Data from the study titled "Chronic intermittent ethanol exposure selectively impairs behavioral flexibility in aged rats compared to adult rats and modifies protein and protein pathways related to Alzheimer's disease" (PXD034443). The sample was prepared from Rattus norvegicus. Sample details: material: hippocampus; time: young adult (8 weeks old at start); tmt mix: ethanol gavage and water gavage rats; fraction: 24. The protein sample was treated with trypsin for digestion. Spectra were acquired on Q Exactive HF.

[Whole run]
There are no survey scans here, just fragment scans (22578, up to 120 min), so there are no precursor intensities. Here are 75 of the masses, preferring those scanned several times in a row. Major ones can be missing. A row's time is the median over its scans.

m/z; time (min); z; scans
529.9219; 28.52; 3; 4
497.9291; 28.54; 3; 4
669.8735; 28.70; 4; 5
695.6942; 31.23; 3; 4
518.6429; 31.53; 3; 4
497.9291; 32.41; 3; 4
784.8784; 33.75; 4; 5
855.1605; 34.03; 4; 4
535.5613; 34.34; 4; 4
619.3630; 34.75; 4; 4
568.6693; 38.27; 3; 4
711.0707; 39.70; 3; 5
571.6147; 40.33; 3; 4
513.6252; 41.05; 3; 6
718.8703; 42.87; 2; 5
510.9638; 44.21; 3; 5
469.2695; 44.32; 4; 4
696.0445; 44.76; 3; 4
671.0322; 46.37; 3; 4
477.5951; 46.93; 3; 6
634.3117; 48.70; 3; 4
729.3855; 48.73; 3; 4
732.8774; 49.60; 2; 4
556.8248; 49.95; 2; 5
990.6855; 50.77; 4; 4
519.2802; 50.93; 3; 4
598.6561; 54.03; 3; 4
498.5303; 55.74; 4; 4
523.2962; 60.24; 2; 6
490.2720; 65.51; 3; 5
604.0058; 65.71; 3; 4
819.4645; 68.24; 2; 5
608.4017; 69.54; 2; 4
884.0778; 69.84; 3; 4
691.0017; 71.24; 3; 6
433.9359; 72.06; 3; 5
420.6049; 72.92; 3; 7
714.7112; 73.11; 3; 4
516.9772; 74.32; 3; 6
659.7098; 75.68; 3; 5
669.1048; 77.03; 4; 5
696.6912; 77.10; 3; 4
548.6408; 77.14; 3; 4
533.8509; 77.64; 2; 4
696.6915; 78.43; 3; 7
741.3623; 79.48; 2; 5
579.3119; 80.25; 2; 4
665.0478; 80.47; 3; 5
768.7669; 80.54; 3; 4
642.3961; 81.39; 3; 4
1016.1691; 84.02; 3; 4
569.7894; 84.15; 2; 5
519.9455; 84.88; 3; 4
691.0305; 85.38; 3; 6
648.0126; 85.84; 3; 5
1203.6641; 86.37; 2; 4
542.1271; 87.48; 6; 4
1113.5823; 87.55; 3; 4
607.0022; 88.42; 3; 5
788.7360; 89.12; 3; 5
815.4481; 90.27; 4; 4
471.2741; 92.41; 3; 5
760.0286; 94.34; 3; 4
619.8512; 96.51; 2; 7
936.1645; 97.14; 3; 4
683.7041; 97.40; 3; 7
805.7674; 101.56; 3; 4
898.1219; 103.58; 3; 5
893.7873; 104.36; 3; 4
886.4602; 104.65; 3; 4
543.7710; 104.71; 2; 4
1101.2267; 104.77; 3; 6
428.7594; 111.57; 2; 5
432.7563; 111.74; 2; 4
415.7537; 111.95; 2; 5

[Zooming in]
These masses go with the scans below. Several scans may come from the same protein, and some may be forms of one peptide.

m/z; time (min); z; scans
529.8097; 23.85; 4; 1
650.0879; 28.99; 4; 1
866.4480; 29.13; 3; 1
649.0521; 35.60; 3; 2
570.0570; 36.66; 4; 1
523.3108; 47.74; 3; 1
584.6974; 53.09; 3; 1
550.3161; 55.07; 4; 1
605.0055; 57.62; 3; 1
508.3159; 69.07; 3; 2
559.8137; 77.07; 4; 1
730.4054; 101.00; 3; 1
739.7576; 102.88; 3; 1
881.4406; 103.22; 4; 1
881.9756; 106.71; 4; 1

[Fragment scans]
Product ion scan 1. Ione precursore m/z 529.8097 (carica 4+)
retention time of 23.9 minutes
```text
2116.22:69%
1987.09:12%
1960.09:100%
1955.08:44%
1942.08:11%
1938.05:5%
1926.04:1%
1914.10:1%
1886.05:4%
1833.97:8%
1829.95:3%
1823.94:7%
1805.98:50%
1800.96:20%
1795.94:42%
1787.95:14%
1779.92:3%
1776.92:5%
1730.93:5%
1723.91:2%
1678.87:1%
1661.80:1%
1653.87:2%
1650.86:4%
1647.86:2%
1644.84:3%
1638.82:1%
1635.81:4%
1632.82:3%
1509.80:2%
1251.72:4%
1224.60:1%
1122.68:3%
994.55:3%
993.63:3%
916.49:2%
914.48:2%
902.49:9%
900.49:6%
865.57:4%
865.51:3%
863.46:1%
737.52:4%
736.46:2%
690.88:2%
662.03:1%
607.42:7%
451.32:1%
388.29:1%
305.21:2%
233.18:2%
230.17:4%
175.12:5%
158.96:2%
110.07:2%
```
Possible identities:
1. (+304.21)-K(+304.21)QQEEEEK(+304.21)R 90%
From: MAP7 domain-containing protein 2 (Map7d2, D4A4L4)
Peak annotations:
- y1, 175.12
- y2, 607.42
- y3, 736.46
- y4, 865.51
- y5, 994.55
- b1, 737.52
- b2, 865.57
- b3, 993.63
- b4, 1122.68
- b5, 1251.72
- b6 2+, 690.88
- b7, 1509.80
- prec, 2116.22
- intact tag, 305.21

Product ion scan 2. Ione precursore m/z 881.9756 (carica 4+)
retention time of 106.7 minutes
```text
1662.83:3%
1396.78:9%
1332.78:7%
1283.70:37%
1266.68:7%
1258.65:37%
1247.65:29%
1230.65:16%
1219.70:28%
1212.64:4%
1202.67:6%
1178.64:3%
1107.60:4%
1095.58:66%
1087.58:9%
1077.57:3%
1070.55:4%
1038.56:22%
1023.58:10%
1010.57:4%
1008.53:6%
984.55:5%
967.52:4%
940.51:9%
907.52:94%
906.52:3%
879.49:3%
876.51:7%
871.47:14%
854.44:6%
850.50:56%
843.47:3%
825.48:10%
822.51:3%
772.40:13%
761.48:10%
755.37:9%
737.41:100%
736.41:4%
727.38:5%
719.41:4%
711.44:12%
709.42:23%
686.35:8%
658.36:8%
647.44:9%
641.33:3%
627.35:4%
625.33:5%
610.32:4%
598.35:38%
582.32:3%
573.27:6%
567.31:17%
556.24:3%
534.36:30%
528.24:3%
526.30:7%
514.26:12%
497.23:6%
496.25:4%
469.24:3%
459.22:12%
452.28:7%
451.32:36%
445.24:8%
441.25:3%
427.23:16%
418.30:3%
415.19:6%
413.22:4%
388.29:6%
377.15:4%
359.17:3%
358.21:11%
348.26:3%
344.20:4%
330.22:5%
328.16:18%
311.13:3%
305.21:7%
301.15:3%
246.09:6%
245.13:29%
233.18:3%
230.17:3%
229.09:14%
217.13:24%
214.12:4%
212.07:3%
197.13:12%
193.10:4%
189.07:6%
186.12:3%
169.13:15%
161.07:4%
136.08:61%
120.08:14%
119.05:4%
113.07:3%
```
Possible identities:
1. (+304.21)-FDGILGMGYPFISVNNVLPVFDNLM(+15.99)K(+304.21) 99%
From: a variant or close relative of Cathepsin D (Ctsd, P24268)
Peak annotations:
- y1, 451.32
- y2, 598.35
- y3, 711.44
- y4, 825.48
- y5, 940.51
- y6, 1087.58
- y8, 1283.70
- y9, 1396.78
- b1, 452.28
- b2, 567.31
- b4, 737.41
- b5, 850.50
- b6, 907.52
- b7, 1038.56
- b8, 1095.58
- b9, 1258.65
- y2-CH4SO, 534.36
- y3-CH4SO, 647.44
- y4-CH4SO, 761.48
- y5-CH4SO, 876.51
- y6-CH4SO, 1023.58
- y6-NH3, 1070.55
- y8-CH4SO, 1219.70
- y8-NH3, 1266.68
- y9-CH4SO, 1332.78
- b4-H2O, 719.41
- b8-H2O, 1077.57
- a4, 709.42
- a5, 822.51
- a7, 1010.57
- a9, 1230.65
- internal GM-CO, 161.07
- internal PV-CO, 169.13
- internal VN-CO, 186.12
- internal GM, 189.07
- internal PV, 197.13
- internal VN, 214.12
- internal PF-CO, 217.13
- internal NN, 229.09
- internal PF, 245.13
- internal GMG, 246.09
- internal SVN, 301.15
- internal VNN, 328.16
- internal PVF, 344.20
- internal PFI, 358.21
- internal LGMG, 359.17
- internal FDN, 377.15
- internal SVNN, 415.19
- internal NNVL, 441.25
- internal PFIS, 445.24
- internal PVFD, 459.22
- internal PVFDN, 573.27
- internal PFISVN, 658.36
- internal PVFDNL, 686.35
- Imm-F, 120.08
- Imm-Y, 136.08
- intact tag, 305.21

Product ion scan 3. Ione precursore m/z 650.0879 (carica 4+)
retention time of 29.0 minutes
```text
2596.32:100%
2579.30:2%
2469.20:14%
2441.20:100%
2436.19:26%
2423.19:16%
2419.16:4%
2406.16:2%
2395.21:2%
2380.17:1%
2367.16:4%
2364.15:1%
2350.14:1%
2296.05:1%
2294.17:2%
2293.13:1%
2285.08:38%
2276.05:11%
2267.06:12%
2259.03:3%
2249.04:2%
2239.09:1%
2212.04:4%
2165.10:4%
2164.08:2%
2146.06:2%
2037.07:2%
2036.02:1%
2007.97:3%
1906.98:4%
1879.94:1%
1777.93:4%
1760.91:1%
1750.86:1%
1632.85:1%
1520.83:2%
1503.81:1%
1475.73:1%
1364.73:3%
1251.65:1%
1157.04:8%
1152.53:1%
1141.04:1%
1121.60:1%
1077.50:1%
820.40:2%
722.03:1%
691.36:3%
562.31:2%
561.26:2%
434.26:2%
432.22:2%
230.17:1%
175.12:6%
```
Possible identities:
1. (+304.21)-EQEEQERLEK(+304.21)EEQER 99%
From: MAP7 domain-containing protein 2 (Map7d2, D4A4L4)
Peak annotations:
- y1, 175.12
- y3, 432.22
- y4, 561.26
- y7, 1251.65
- y8, 1364.73
- y9, 1520.83
- y11, 1777.93
- y12, 1906.98
- y13, 2036.02
- y14, 2164.08
- y14 3+, 722.03
- b1, 434.26
- b2, 562.31
- b3, 691.36
- b4, 820.40
- b6, 1077.50
- b9, 1475.73
- b11, 2037.07
- b13, 2294.17
- y9-NH3, 1503.81
- y10-NH3, 1632.85
- y11-NH3, 1760.91
- y14-H2O, 2146.06

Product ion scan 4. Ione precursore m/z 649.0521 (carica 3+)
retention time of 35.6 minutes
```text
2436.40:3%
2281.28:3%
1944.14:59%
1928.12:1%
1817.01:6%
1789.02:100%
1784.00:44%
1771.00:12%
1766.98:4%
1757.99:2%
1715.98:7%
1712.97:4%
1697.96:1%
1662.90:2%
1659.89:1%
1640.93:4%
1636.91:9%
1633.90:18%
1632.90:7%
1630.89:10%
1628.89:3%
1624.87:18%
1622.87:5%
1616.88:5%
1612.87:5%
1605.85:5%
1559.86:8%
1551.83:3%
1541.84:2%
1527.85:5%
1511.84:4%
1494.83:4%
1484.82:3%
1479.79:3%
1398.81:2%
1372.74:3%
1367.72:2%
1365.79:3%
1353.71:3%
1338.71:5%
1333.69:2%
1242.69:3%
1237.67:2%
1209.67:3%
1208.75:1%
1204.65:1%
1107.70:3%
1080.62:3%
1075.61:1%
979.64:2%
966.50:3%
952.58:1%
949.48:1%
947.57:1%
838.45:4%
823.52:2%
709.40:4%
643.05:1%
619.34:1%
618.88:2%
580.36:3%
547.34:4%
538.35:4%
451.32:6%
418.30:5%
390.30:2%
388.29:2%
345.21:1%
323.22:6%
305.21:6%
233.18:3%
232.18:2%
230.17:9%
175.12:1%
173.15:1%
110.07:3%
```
Possible identities:
1. (+304.21)-IEK(+304.21)QEEEK(+304.21) 90%
From: MAP7 domain-containing protein 2 (Map7d2, D4A4L4)
Peak annotations:
- y1, 451.32
- y2, 580.36
- y3, 709.40
- y4, 838.45
- y5, 966.50
- y6, 1398.81
- y7, 1527.85
- b1, 418.30
- b2, 547.34
- b3, 979.64
- b4, 1107.70
- b5 2+, 618.88
- b6, 1365.79
- b7, 1494.83
- y5-NH3, 949.48
- a1, 390.30
- prec-H2O 3+, 643.05
- intact tag, 305.21

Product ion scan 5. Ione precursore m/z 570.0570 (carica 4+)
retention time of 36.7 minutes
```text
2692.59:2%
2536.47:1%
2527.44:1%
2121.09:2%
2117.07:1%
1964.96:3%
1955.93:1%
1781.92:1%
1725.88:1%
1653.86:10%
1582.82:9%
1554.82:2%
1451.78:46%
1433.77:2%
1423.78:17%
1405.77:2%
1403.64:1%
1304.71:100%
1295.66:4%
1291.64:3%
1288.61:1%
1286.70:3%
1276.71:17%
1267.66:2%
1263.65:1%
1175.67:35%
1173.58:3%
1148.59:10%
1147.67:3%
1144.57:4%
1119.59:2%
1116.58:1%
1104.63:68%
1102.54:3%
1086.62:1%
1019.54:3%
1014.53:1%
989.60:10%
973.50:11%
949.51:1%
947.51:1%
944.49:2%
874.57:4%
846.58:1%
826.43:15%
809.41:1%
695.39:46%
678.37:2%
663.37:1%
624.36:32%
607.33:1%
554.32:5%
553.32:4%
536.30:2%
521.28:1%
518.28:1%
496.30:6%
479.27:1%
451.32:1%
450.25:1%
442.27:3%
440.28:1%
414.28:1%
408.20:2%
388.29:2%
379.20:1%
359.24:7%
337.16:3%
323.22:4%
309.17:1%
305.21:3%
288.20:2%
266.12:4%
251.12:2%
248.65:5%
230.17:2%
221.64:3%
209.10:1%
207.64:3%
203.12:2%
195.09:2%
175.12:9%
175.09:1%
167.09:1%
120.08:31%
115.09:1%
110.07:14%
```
Possible identities:
1. (+304.21)-HK(+304.21)DDAEFMAAGHALR 99%
From: Extracellular leucine-rich repeat and fibronectin type III domain containing 1 (Elfn1, D3ZZ44)
Peak annotations:
- y1, 175.12
- y2, 288.20
- y3, 359.24
- y4, 496.30
- y4 2+, 248.65
- y5, 553.32
- y6, 624.36
- y7, 695.39
- y8, 826.43
- y9, 973.50
- y10, 1102.54
- y11, 1173.58
- y12, 1288.61
- y13, 1403.64
- b1, 442.27
- b1 2+, 221.64
- b2, 874.57
- b3, 989.60
- b4, 1104.63
- b5, 1175.67
- b6, 1304.71
- b7, 1451.78
- b8, 1582.82
- b9, 1653.86
- b11, 1781.92
- y4-NH3, 479.27
- y5-NH3, 536.30
- y6-NH3, 607.33
- y7-NH3, 678.37
- y8-NH3, 809.41
- b4-H2O, 1086.62
- b6-H2O, 1286.70
- b7-H2O, 1433.77
- a1, 414.28
- a2, 846.58
- a5, 1147.67
- a6, 1276.71
- a7, 1423.78
- a8, 1554.82
- internal GH-CO, 167.09
- internal GH, 195.09
- internal HA, 209.10
- internal AGH, 266.12
- internal AAGH, 337.16
- internal K(+304.21)DD, 663.37
- Imm-H, 110.07
- Imm-F, 120.08
- intact tag, 305.21

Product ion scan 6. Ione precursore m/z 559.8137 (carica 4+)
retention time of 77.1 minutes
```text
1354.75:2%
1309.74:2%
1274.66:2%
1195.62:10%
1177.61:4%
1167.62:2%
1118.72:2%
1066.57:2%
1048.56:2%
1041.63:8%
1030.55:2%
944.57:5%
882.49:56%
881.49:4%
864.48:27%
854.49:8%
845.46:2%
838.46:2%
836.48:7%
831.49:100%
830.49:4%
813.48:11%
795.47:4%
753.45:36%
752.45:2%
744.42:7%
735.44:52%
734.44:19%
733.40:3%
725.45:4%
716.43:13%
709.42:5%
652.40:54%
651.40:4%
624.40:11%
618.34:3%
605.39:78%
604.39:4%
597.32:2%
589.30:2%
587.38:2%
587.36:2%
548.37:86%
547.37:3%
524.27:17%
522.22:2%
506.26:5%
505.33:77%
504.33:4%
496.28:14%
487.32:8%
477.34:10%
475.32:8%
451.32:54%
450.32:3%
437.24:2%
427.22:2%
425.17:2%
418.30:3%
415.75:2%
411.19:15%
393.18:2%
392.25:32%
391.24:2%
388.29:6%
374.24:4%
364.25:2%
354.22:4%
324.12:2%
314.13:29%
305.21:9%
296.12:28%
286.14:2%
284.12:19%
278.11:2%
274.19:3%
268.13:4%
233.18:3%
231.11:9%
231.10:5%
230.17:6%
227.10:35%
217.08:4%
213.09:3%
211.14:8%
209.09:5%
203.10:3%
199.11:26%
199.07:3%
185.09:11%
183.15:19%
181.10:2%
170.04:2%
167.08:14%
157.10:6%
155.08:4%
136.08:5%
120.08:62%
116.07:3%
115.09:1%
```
Possible identities:
1. (+304.21)-SLFTEPSEPLPEGPK(+304.21) 99%
From: Probable proton-coupled zinc antiporter SLC30A3 (Slc30a3, Q6QIX3)
Peak annotations:
- y1, 451.32
- y2, 548.37
- y3, 605.39
- y4, 734.44
- y5, 831.49
- y6, 944.57
- y7, 1041.63
- y10, 1354.75
- b1, 392.25
- b2, 505.33
- b3, 652.40
- b4, 753.45
- b5, 882.49
- b7, 1066.57
- b8, 1195.62
- y3-H2O, 587.38
- y4-H2O, 716.43
- y5-H2O, 813.48
- y11-H2O 2+, 733.40
- b2-H2O, 487.32
- b4-H2O, 735.44
- b5-H2O, 864.48
- b7-H2O, 1048.56
- b8-H2O, 1177.61
- b9-H2O, 1274.66
- a1, 364.25
- a2, 477.34
- a3, 624.40
- a4, 725.45
- a5, 854.49
- a8, 1167.62
- internal GP, 155.08
- internal PS-CO, 157.10
- internal PS-H2O, 167.08
- internal PL-CO, 183.15
- internal PS, 185.09
- internal SE-H2O, 199.07
- internal EP-CO, 199.11
- internal TE-CO, 203.10
- internal EP-H2O, 209.09
- internal PL, 211.14
- internal TE-H2O, 213.09
- internal SE, 217.08
- internal EP, 227.10
- internal TE, 231.10
- internal PEG, 284.12
- internal EPS-H2O, 296.12
- internal EPS, 314.13
- internal PSEP, 411.19
- internal SEPL, 427.22
- internal EPLP, 437.24
- internal PSEPL, 524.27
- Imm-F, 120.08
- intact tag, 305.21

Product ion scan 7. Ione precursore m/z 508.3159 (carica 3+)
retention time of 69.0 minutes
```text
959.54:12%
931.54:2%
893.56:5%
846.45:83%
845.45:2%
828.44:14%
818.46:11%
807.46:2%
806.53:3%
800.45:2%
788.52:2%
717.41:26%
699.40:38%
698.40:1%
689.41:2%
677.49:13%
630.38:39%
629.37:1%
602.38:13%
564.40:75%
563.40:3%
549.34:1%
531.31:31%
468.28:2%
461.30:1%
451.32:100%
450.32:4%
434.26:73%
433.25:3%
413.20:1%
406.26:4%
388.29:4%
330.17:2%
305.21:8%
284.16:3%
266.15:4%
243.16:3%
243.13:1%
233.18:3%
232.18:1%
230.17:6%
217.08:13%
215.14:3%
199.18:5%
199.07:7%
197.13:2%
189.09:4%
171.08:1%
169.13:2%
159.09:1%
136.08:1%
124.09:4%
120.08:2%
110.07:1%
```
Possible identities:
1. (+304.21)-EPVSELLK(+304.21) 99%
From: Cathepsin D (Ctsd, P24268)
Peak annotations:
- y1, 451.32
- y2, 564.40
- y3, 677.49
- y4, 806.53
- y5, 893.56
- b1, 434.26
- b2, 531.31
- b3, 630.38
- b4, 717.41
- b5, 846.45
- b6, 959.54
- y4-H2O, 788.52
- b4-H2O, 699.40
- b5-H2O, 828.44
- a1, 406.26
- a3, 602.38
- a4, 689.41
- a5, 818.46
- a6, 931.54
- internal PV-CO, 169.13
- internal SE-CO, 189.09
- internal PV, 197.13
- internal SE-H2O, 199.07
- internal EL-CO, 215.14
- internal SE, 217.08
- internal EL, 243.13
- internal PVS-H2O, 266.15
- internal PVS, 284.16
- internal SEL, 330.17
- internal PVSE, 413.20
- intact tag, 305.21

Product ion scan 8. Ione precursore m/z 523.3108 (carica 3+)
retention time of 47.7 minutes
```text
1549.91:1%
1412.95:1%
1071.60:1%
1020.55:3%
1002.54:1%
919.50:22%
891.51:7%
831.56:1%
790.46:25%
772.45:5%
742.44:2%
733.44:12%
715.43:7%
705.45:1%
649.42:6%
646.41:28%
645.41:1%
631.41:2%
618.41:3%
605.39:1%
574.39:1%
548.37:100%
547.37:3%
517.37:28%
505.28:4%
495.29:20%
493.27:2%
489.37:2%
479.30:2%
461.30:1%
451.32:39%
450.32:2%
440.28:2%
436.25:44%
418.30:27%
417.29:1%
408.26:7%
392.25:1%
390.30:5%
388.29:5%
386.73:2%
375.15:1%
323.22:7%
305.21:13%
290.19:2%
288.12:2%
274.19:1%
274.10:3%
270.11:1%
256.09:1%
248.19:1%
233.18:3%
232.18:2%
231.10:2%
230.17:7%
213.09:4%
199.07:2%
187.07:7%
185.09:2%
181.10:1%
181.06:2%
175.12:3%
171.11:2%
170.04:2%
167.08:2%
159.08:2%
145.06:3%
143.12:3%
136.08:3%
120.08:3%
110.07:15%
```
Possible identities:
1. (+304.21)-LVESGETPK(+304.21) 99%
From: Extracellular leucine-rich repeat and fibronectin type III domain containing 1 (Elfn1, D3ZZ44)
Peak annotations:
- y1, 451.32
- y2, 548.37
- y3, 649.42
- b1, 418.30
- b2, 517.37
- b3, 646.41
- b4, 733.44
- b5, 790.46
- b6, 919.50
- b7, 1020.55
- y3-H2O, 631.41
- b4-H2O, 715.43
- b5-H2O, 772.45
- b7-H2O, 1002.54
- a1, 390.30
- a2, 489.37
- a3, 618.41
- a4, 705.45
- a6, 891.51
- internal SG, 145.06
- internal GE-CO, 159.08
- internal GE, 187.07
- internal ET-H2O, 213.09
- internal ET, 231.10
- internal ESG-H2O, 256.09
- internal GET-H2O, 270.11
- internal ESG, 274.10
- internal GET, 288.12
- internal SGET, 375.15
- intact tag, 305.21

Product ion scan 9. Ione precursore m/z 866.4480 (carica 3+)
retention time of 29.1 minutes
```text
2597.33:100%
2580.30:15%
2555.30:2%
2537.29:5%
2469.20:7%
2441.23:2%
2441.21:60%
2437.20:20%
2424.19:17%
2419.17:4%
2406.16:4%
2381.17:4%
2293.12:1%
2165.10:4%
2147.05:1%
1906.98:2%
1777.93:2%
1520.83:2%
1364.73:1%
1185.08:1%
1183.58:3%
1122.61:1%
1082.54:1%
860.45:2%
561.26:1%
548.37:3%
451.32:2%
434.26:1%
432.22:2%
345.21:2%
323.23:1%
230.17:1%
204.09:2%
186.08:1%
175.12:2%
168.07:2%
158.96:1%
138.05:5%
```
The same neutral mass as scan 3, in a different charge state and at about the same time. Recurring here: scan 3's b1, y1, y3, y4, y8, y9, y11 and y12.
Possible identities:
1. (+304.21)-EQEEQERLEK(+304.21)EEQER 90%
From: MAP7 domain-containing protein 2 (Map7d2, D4A4L4)
Peak annotations:
- y1, 175.12
- y3, 432.22
- y4, 561.26
- y6, 1122.61
- y8, 1364.73
- y9, 1520.83
- y11, 1777.93
- y12, 1906.98
- y14 2+, 1082.54
- b1, 434.26
- y14-NH3, 2147.05
- prec-H2O 3+, 860.45
- prec, 2597.33

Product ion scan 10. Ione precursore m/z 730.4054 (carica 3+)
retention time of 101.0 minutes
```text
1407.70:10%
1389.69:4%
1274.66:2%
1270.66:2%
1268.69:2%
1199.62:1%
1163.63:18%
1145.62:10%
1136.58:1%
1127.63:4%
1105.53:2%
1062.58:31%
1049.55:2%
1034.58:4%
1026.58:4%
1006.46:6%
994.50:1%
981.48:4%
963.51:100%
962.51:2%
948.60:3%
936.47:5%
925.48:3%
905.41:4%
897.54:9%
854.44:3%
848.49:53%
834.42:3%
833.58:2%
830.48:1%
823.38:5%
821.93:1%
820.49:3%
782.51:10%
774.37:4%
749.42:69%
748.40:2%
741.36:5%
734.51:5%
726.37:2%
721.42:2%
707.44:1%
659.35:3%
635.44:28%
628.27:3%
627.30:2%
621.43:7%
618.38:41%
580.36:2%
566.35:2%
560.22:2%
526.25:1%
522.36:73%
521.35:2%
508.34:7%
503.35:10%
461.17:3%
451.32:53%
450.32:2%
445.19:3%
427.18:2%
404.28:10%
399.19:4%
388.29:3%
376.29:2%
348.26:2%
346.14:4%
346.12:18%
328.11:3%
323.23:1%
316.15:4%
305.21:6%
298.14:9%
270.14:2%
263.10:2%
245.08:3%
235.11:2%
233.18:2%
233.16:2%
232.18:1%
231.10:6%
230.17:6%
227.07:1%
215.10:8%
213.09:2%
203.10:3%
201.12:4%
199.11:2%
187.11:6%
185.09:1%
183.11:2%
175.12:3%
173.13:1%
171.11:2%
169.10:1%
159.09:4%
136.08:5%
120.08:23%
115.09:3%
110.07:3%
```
Possible identities:
1. (+304.21)-VVDMVDVTEDFLAK(+304.21) 99%
From: N-terminal Xaa-Pro-Lys N-methyltransferase 1 (Ntmt1, Q5BJX0)
Peak annotations:
- y1, 451.32
- y2, 522.36
- y3, 635.44
- y4, 782.51
- y5, 897.54
- y6, 1026.58
- y7, 1127.63
- b1, 404.28
- b2, 503.35
- b3, 618.38
- b4, 749.42
- b5, 848.49
- b6, 963.51
- b7, 1062.58
- b8, 1163.63
- b10, 1407.70
- b5-H2O, 830.48
- b8-H2O, 1145.62
- b9-H2O, 1274.66
- b10-H2O, 1389.69
- a1, 376.29
- a4, 721.42
- a5, 820.49
- a7, 1034.58
- internal VT-CO, 173.13
- internal VT-H2O, 183.11
- internal VD-CO, 187.11
- internal VT, 201.12
- internal TE-CO, 203.10
- internal TE-H2O, 213.09
- internal VD, 215.10
- internal ED-H2O, 227.07
- internal TE, 231.10
- internal DF-CO, 235.11
- internal ED, 245.08
- internal DF, 263.10
- internal DVT-H2O, 298.14
- internal DVT, 316.15
- internal TED-H2O, 328.11
- internal TED, 346.12
- internal VDM, 346.14
- internal DVTE, 445.19
- internal DMVD, 461.17
- Imm-F, 120.08
- intact tag, 305.21

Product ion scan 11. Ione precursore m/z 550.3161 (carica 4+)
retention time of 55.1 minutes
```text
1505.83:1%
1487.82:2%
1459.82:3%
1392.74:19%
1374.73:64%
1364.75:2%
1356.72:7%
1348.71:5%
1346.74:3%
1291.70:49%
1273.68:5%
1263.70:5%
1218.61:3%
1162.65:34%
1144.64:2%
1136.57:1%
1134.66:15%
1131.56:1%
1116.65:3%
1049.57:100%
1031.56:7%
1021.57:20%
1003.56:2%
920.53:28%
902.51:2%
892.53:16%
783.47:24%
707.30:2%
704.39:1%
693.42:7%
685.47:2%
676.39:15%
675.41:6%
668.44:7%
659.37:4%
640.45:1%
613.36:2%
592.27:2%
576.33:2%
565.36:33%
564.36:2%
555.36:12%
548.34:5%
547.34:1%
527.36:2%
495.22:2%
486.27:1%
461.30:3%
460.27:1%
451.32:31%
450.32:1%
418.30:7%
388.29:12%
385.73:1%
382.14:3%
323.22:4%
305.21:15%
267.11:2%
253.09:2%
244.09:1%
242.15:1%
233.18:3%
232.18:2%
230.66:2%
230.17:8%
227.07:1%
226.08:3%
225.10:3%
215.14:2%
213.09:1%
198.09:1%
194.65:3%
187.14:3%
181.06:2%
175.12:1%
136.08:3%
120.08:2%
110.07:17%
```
Possible identities:
1. (+304.21)-LHIDHEIETLQNK(+304.21) 99%
From: Extracellular sulfatase (Sulf2, A0A8I6A3G4)
Peak annotations:
- y1, 451.32
- y2, 565.36
- y3, 693.42
- b1, 418.30
- b2, 555.36
- b3, 668.44
- b4, 783.47
- b5, 920.53
- b6, 1049.57
- b7, 1162.65
- b8, 1291.70
- b9, 1392.74
- b10, 1505.83
- y2-NH3, 548.34
- y3-H2O, 675.41
- y3-NH3, 676.39
- b5-H2O, 902.51
- b6-H2O, 1031.56
- b7-H2O, 1144.64
- b8-H2O, 1273.68
- b9-H2O, 1374.73
- b10-H2O, 1487.82
- a2, 527.36
- a3, 640.45
- a5, 892.53
- a6, 1021.57
- a7, 1134.66
- a8, 1263.70
- a9, 1364.75
- internal TL-CO, 187.14
- internal TL, 215.14
- internal DH-CO, 225.10
- internal LQ, 242.15
- internal DH, 253.09
- internal HE, 267.11
- internal DHE, 382.14
- internal IDHE, 495.22
- Imm-H, 110.07
- intact tag, 305.21

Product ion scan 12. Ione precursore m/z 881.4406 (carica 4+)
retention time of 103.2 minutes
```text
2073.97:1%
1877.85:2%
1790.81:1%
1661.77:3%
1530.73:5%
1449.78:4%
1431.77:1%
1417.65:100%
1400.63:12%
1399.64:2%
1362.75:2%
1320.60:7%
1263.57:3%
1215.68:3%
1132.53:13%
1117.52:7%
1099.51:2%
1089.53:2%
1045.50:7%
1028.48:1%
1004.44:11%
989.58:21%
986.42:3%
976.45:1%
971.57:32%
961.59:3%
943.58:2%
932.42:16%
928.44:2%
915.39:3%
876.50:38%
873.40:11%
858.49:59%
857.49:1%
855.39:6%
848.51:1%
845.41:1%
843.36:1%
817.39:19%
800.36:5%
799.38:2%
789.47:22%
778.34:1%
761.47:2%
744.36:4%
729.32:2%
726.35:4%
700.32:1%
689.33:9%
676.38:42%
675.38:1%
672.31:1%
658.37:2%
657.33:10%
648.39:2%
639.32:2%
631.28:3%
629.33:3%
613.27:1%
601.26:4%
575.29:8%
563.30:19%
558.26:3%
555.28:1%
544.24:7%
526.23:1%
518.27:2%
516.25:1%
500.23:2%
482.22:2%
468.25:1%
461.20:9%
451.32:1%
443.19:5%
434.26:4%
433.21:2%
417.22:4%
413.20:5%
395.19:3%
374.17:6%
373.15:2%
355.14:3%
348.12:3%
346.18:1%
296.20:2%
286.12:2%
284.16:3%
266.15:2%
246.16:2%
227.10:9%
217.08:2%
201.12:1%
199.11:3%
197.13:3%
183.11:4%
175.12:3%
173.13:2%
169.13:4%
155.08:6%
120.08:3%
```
Possible identities:
1. (+304.21)-EELISIPEFSPVSEMIPGMSLDQNGTGNAR 99%
From: MAP7 domain-containing protein 2 (Map7d2, D4A4L4)
Peak annotations:
- y1, 175.12
- y2, 246.16
- y4, 417.22
- y5, 518.27
- y6, 575.29
- y7, 689.33
- y8, 817.39
- y9, 932.42
- y10, 1045.50
- y11, 1132.53
- y12, 1263.57
- y13, 1320.60
- y14, 1417.65
- y15, 1530.73
- y16, 1661.77
- y17, 1790.81
- y18, 1877.85
- y20, 2073.97
- b1, 434.26
- b2, 563.30
- b3, 676.38
- b4, 789.47
- b5, 876.50
- b6, 989.58
- b8, 1215.68
- b9, 1362.75
- b10, 1449.78
- y6-NH3, 558.26
- y7-NH3, 672.31
- y8-H2O, 799.38
- y8-NH3, 800.36
- y9-NH3, 915.39
- y10-NH3, 1028.48
- y14-H2O, 1399.64
- y14-NH3, 1400.63
- y14-H2O 2+, 700.32
- b3-H2O, 658.37
- b5-H2O, 858.49
- b6-H2O, 971.57
- b10-H2O, 1431.77
- a3, 648.39
- a4, 761.47
- a5, 848.51
- a6, 961.59
- internal PG, 155.08
- internal PV-CO, 169.13
- internal IS-CO, 173.13
- internal IS-H2O, 183.11
- internal PV, 197.13
- internal PE-CO, 199.11
- internal IS, 201.12
- internal SE, 217.08
- internal PE, 227.10
- internal SPV-H2O, 266.15
- internal SPV, 284.16
- internal PGM, 286.12
- internal SEM, 348.12
- internal PGMS, 373.15
- internal PEF, 374.17
- internal PVSE, 413.20
- internal PEFS, 461.20
- internal PVSEM, 544.24
- internal PGMSLD, 601.26
- internal PEFSPV, 657.33
- Imm-F, 120.08

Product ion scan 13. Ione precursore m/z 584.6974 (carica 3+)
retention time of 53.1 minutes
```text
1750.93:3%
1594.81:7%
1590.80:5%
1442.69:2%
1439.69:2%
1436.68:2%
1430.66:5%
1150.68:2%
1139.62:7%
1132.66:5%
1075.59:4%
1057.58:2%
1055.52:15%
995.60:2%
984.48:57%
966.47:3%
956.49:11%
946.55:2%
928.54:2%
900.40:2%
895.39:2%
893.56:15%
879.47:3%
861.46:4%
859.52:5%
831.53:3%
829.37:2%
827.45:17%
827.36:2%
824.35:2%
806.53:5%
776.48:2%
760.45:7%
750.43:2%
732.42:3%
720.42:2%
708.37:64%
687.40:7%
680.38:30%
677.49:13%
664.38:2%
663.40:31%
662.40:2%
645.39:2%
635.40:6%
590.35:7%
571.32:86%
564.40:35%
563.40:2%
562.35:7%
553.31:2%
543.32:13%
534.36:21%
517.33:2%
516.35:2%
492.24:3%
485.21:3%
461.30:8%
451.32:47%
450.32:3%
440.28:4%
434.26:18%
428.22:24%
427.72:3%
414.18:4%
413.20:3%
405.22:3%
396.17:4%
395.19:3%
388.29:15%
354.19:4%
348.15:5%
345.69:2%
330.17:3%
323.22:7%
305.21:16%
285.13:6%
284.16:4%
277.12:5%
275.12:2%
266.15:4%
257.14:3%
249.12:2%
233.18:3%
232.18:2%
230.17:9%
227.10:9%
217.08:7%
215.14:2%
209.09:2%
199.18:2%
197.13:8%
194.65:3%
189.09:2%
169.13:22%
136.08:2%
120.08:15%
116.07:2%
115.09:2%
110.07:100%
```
Relative to scan 7, this peptide measures about 229.14 Da heavier. Recurring here: that scan's y1, y2, y3, y4 and y5. Shifted by that mass: that scan's b1 to 663.40 (b3 here), b2 to 760.45 (b4 here), b3 to 859.52 (b5 here), b4 to 946.55 (b6 here), b5 to 1075.59 (b7 here).
Possible identities:
1. TK(+304.21)EPVSELLK(+304.21) 99%
From: Cathepsin D (Ctsd, P24268)
Peak annotations:
- y1, 451.32
- y2, 564.40
- y3, 677.49
- y4, 806.53
- y5, 893.56
- b2, 534.36
- b3, 663.40
- b4, 760.45
- b5, 859.52
- b6, 946.55
- b7, 1075.59
- b2-H2O, 516.35
- b2-NH3, 517.33
- b3-H2O, 645.39
- b6-H2O, 928.54
- b7-H2O, 1057.58
- a3, 635.40
- a5, 831.53
- internal PVS-H2O, 266.15
- internal PVS, 284.16
- internal SEL, 330.17
- internal EPVS, 413.20
- intact tag, 305.21

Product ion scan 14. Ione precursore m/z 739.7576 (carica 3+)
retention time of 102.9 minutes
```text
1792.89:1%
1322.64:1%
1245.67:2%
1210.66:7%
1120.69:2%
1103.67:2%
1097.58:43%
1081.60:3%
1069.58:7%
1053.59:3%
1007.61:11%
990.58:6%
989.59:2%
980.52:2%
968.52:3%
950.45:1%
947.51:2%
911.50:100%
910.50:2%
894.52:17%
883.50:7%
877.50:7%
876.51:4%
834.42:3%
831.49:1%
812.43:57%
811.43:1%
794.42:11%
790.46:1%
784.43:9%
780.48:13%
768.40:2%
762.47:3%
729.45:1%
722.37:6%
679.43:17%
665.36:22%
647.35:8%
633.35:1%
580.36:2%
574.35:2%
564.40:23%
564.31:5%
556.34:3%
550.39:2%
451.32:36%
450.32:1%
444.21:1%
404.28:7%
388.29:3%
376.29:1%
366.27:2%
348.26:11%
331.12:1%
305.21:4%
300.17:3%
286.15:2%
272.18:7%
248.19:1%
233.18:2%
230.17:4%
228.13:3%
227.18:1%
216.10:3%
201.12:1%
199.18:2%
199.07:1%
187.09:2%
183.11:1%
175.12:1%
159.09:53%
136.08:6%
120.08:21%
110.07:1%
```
Possible identities:
1. (+304.21)-VC(+57.02)TFVWILNTDLK(+304.21) 99%
From: StAR-related lipid transfer protein 3 (Stard3, A0A9K3Y7H2)
Peak annotations:
- y1, 451.32
- y2, 564.40
- y3, 679.43
- y4, 780.48
- y5, 894.52
- y6, 1007.61
- y7, 1120.69
- b1, 404.28
- b2, 564.31
- b3, 665.36
- b4, 812.43
- b5, 911.50
- b6, 1097.58
- b7, 1210.66
- y4-H2O, 762.47
- y5-H2O, 876.51
- y5-NH3, 877.50
- y6-H2O, 989.59
- y6-NH3, 990.58
- y7-NH3, 1103.67
- b3-H2O, 647.35
- b4-H2O, 794.42
- a1, 376.29
- a4, 784.43
- a5, 883.50
- a6, 1069.58
- internal IL-CO, 199.18
- internal NT, 216.10
- internal IL, 227.18
- internal LN, 228.13
- internal WI-CO, 272.18
- internal VW, 286.15
- internal WI, 300.17
- internal NTD, 331.12
- internal LNTD, 444.21
- Imm-F, 120.08
- Imm-W, 159.09
- intact tag, 305.21

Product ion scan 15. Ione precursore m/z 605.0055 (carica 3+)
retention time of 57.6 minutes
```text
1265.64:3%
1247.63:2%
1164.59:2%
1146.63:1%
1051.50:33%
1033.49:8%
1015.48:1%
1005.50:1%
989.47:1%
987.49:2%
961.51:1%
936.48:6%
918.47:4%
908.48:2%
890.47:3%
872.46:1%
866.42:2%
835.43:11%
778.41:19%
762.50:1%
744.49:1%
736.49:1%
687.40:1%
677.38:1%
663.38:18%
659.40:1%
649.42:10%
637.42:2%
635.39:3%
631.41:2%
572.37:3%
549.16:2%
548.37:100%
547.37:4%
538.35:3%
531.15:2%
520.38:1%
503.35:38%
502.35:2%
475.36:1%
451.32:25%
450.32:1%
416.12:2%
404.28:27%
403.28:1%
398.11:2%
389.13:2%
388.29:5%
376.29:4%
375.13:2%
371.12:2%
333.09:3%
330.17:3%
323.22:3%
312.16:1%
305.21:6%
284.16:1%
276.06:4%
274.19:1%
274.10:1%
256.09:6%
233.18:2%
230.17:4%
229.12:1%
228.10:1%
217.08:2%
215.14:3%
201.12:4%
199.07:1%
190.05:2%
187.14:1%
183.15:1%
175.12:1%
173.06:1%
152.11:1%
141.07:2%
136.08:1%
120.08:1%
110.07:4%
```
Possible identities:
1. (+304.21)-VVC(+57.02)DGTDLTPK(+304.21) 99%
From: Diacylglycerol kinase iota (Dgki, F1MAB7)
Peak annotations:
- y1, 451.32
- y2, 548.37
- y3, 649.42
- y4, 762.50
- b1, 404.28
- b2, 503.35
- b3, 663.38
- b4, 778.41
- b5, 835.43
- b6, 936.48
- b7, 1051.50
- b8, 1164.59
- b9, 1265.64
- y3-H2O, 631.41
- y4-H2O, 744.49
- b6-H2O, 918.47
- b7-H2O, 1033.49
- b9-H2O, 1247.63
- a1, 376.29
- a2, 475.36
- a3, 635.39
- a6, 908.48
- internal DG, 173.06
- internal LT-CO, 187.14
- internal TD-H2O, 199.07
- internal DL-CO, 201.12
- internal LT, 215.14
- internal TD, 217.08
- internal DL, 229.12
- internal DGT-H2O, 256.09
- internal DGT, 274.10
- internal C(+57.02)D, 276.06
- internal TDL-H2O, 312.16
- internal TDL, 330.17
- internal C(+57.02)DG, 333.09
- internal VC(+57.02)D, 375.13
- internal DGTD, 389.13
- intact tag, 305.21

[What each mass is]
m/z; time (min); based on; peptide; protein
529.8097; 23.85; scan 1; (+304.21)-K(+304.21)QQEEEEK(+304.21)R; Map7d2
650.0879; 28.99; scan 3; (+304.21)-EQEEQERLEK(+304.21)EEQER; Map7d2
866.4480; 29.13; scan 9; (+304.21)-EQEEQERLEK(+304.21)EEQER; Map7d2
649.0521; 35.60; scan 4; (+304.21)-IEK(+304.21)QEEEK(+304.21); Map7d2
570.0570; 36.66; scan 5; (+304.21)-HK(+304.21)DDAEFMAAGHALR; Elfn1
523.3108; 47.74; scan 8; (+304.21)-LVESGETPK(+304.21); Elfn1
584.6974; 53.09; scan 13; TK(+304.21)EPVSELLK(+304.21); Ctsd
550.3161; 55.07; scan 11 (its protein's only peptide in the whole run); (+304.21)-LHIDHEIETLQNK(+304.21); Sulf2 (rests on one peptide)
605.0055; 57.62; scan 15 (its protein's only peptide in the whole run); (+304.21)-VVC(+57.02)DGTDLTPK(+304.21); Dgki (rests on one peptide)
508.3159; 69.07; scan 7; (+304.21)-EPVSELLK(+304.21); Ctsd
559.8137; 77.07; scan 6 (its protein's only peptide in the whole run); (+304.21)-SLFTEPSEPLPEGPK(+304.21); Slc30a3 (rests on one peptide)
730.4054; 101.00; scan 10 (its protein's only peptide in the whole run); (+304.21)-VVDMVDVTEDFLAK(+304.21); Ntmt1 (rests on one peptide)
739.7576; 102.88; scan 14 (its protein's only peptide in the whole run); (+304.21)-VC(+57.02)TFVWILNTDLK(+304.21); Stard3 (rests on one peptide)
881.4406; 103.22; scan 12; (+304.21)-EELISIPEFSPVSEMIPGMSLDQNGTGNAR; Map7d2
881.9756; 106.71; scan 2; (+304.21)-FDGILGMGYPFISVNNVLPVFDNLM(+15.99)K(+304.21); a variant or close relative of Ctsd

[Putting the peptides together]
- Scans 1, 3, 4, 9 and 12: 4 peptides of MAP7 domain-containing protein 2 (Map7d2, D4A4L4). These scans cover residues 449-463, 480-496 and 686-715 of its 763 residues.
- Scans 2, 7 and 13: 3 peptides of Cathepsin D (Ctsd, P24268) or of its close relatives.
- Scans 5 and 8: 2 peptides of Extracellular leucine-rich repeat and fibronectin type III domain containing 1 (Elfn1, D3ZZ44). These scans cover residues 511-519 and 788-802 of its 829 residues.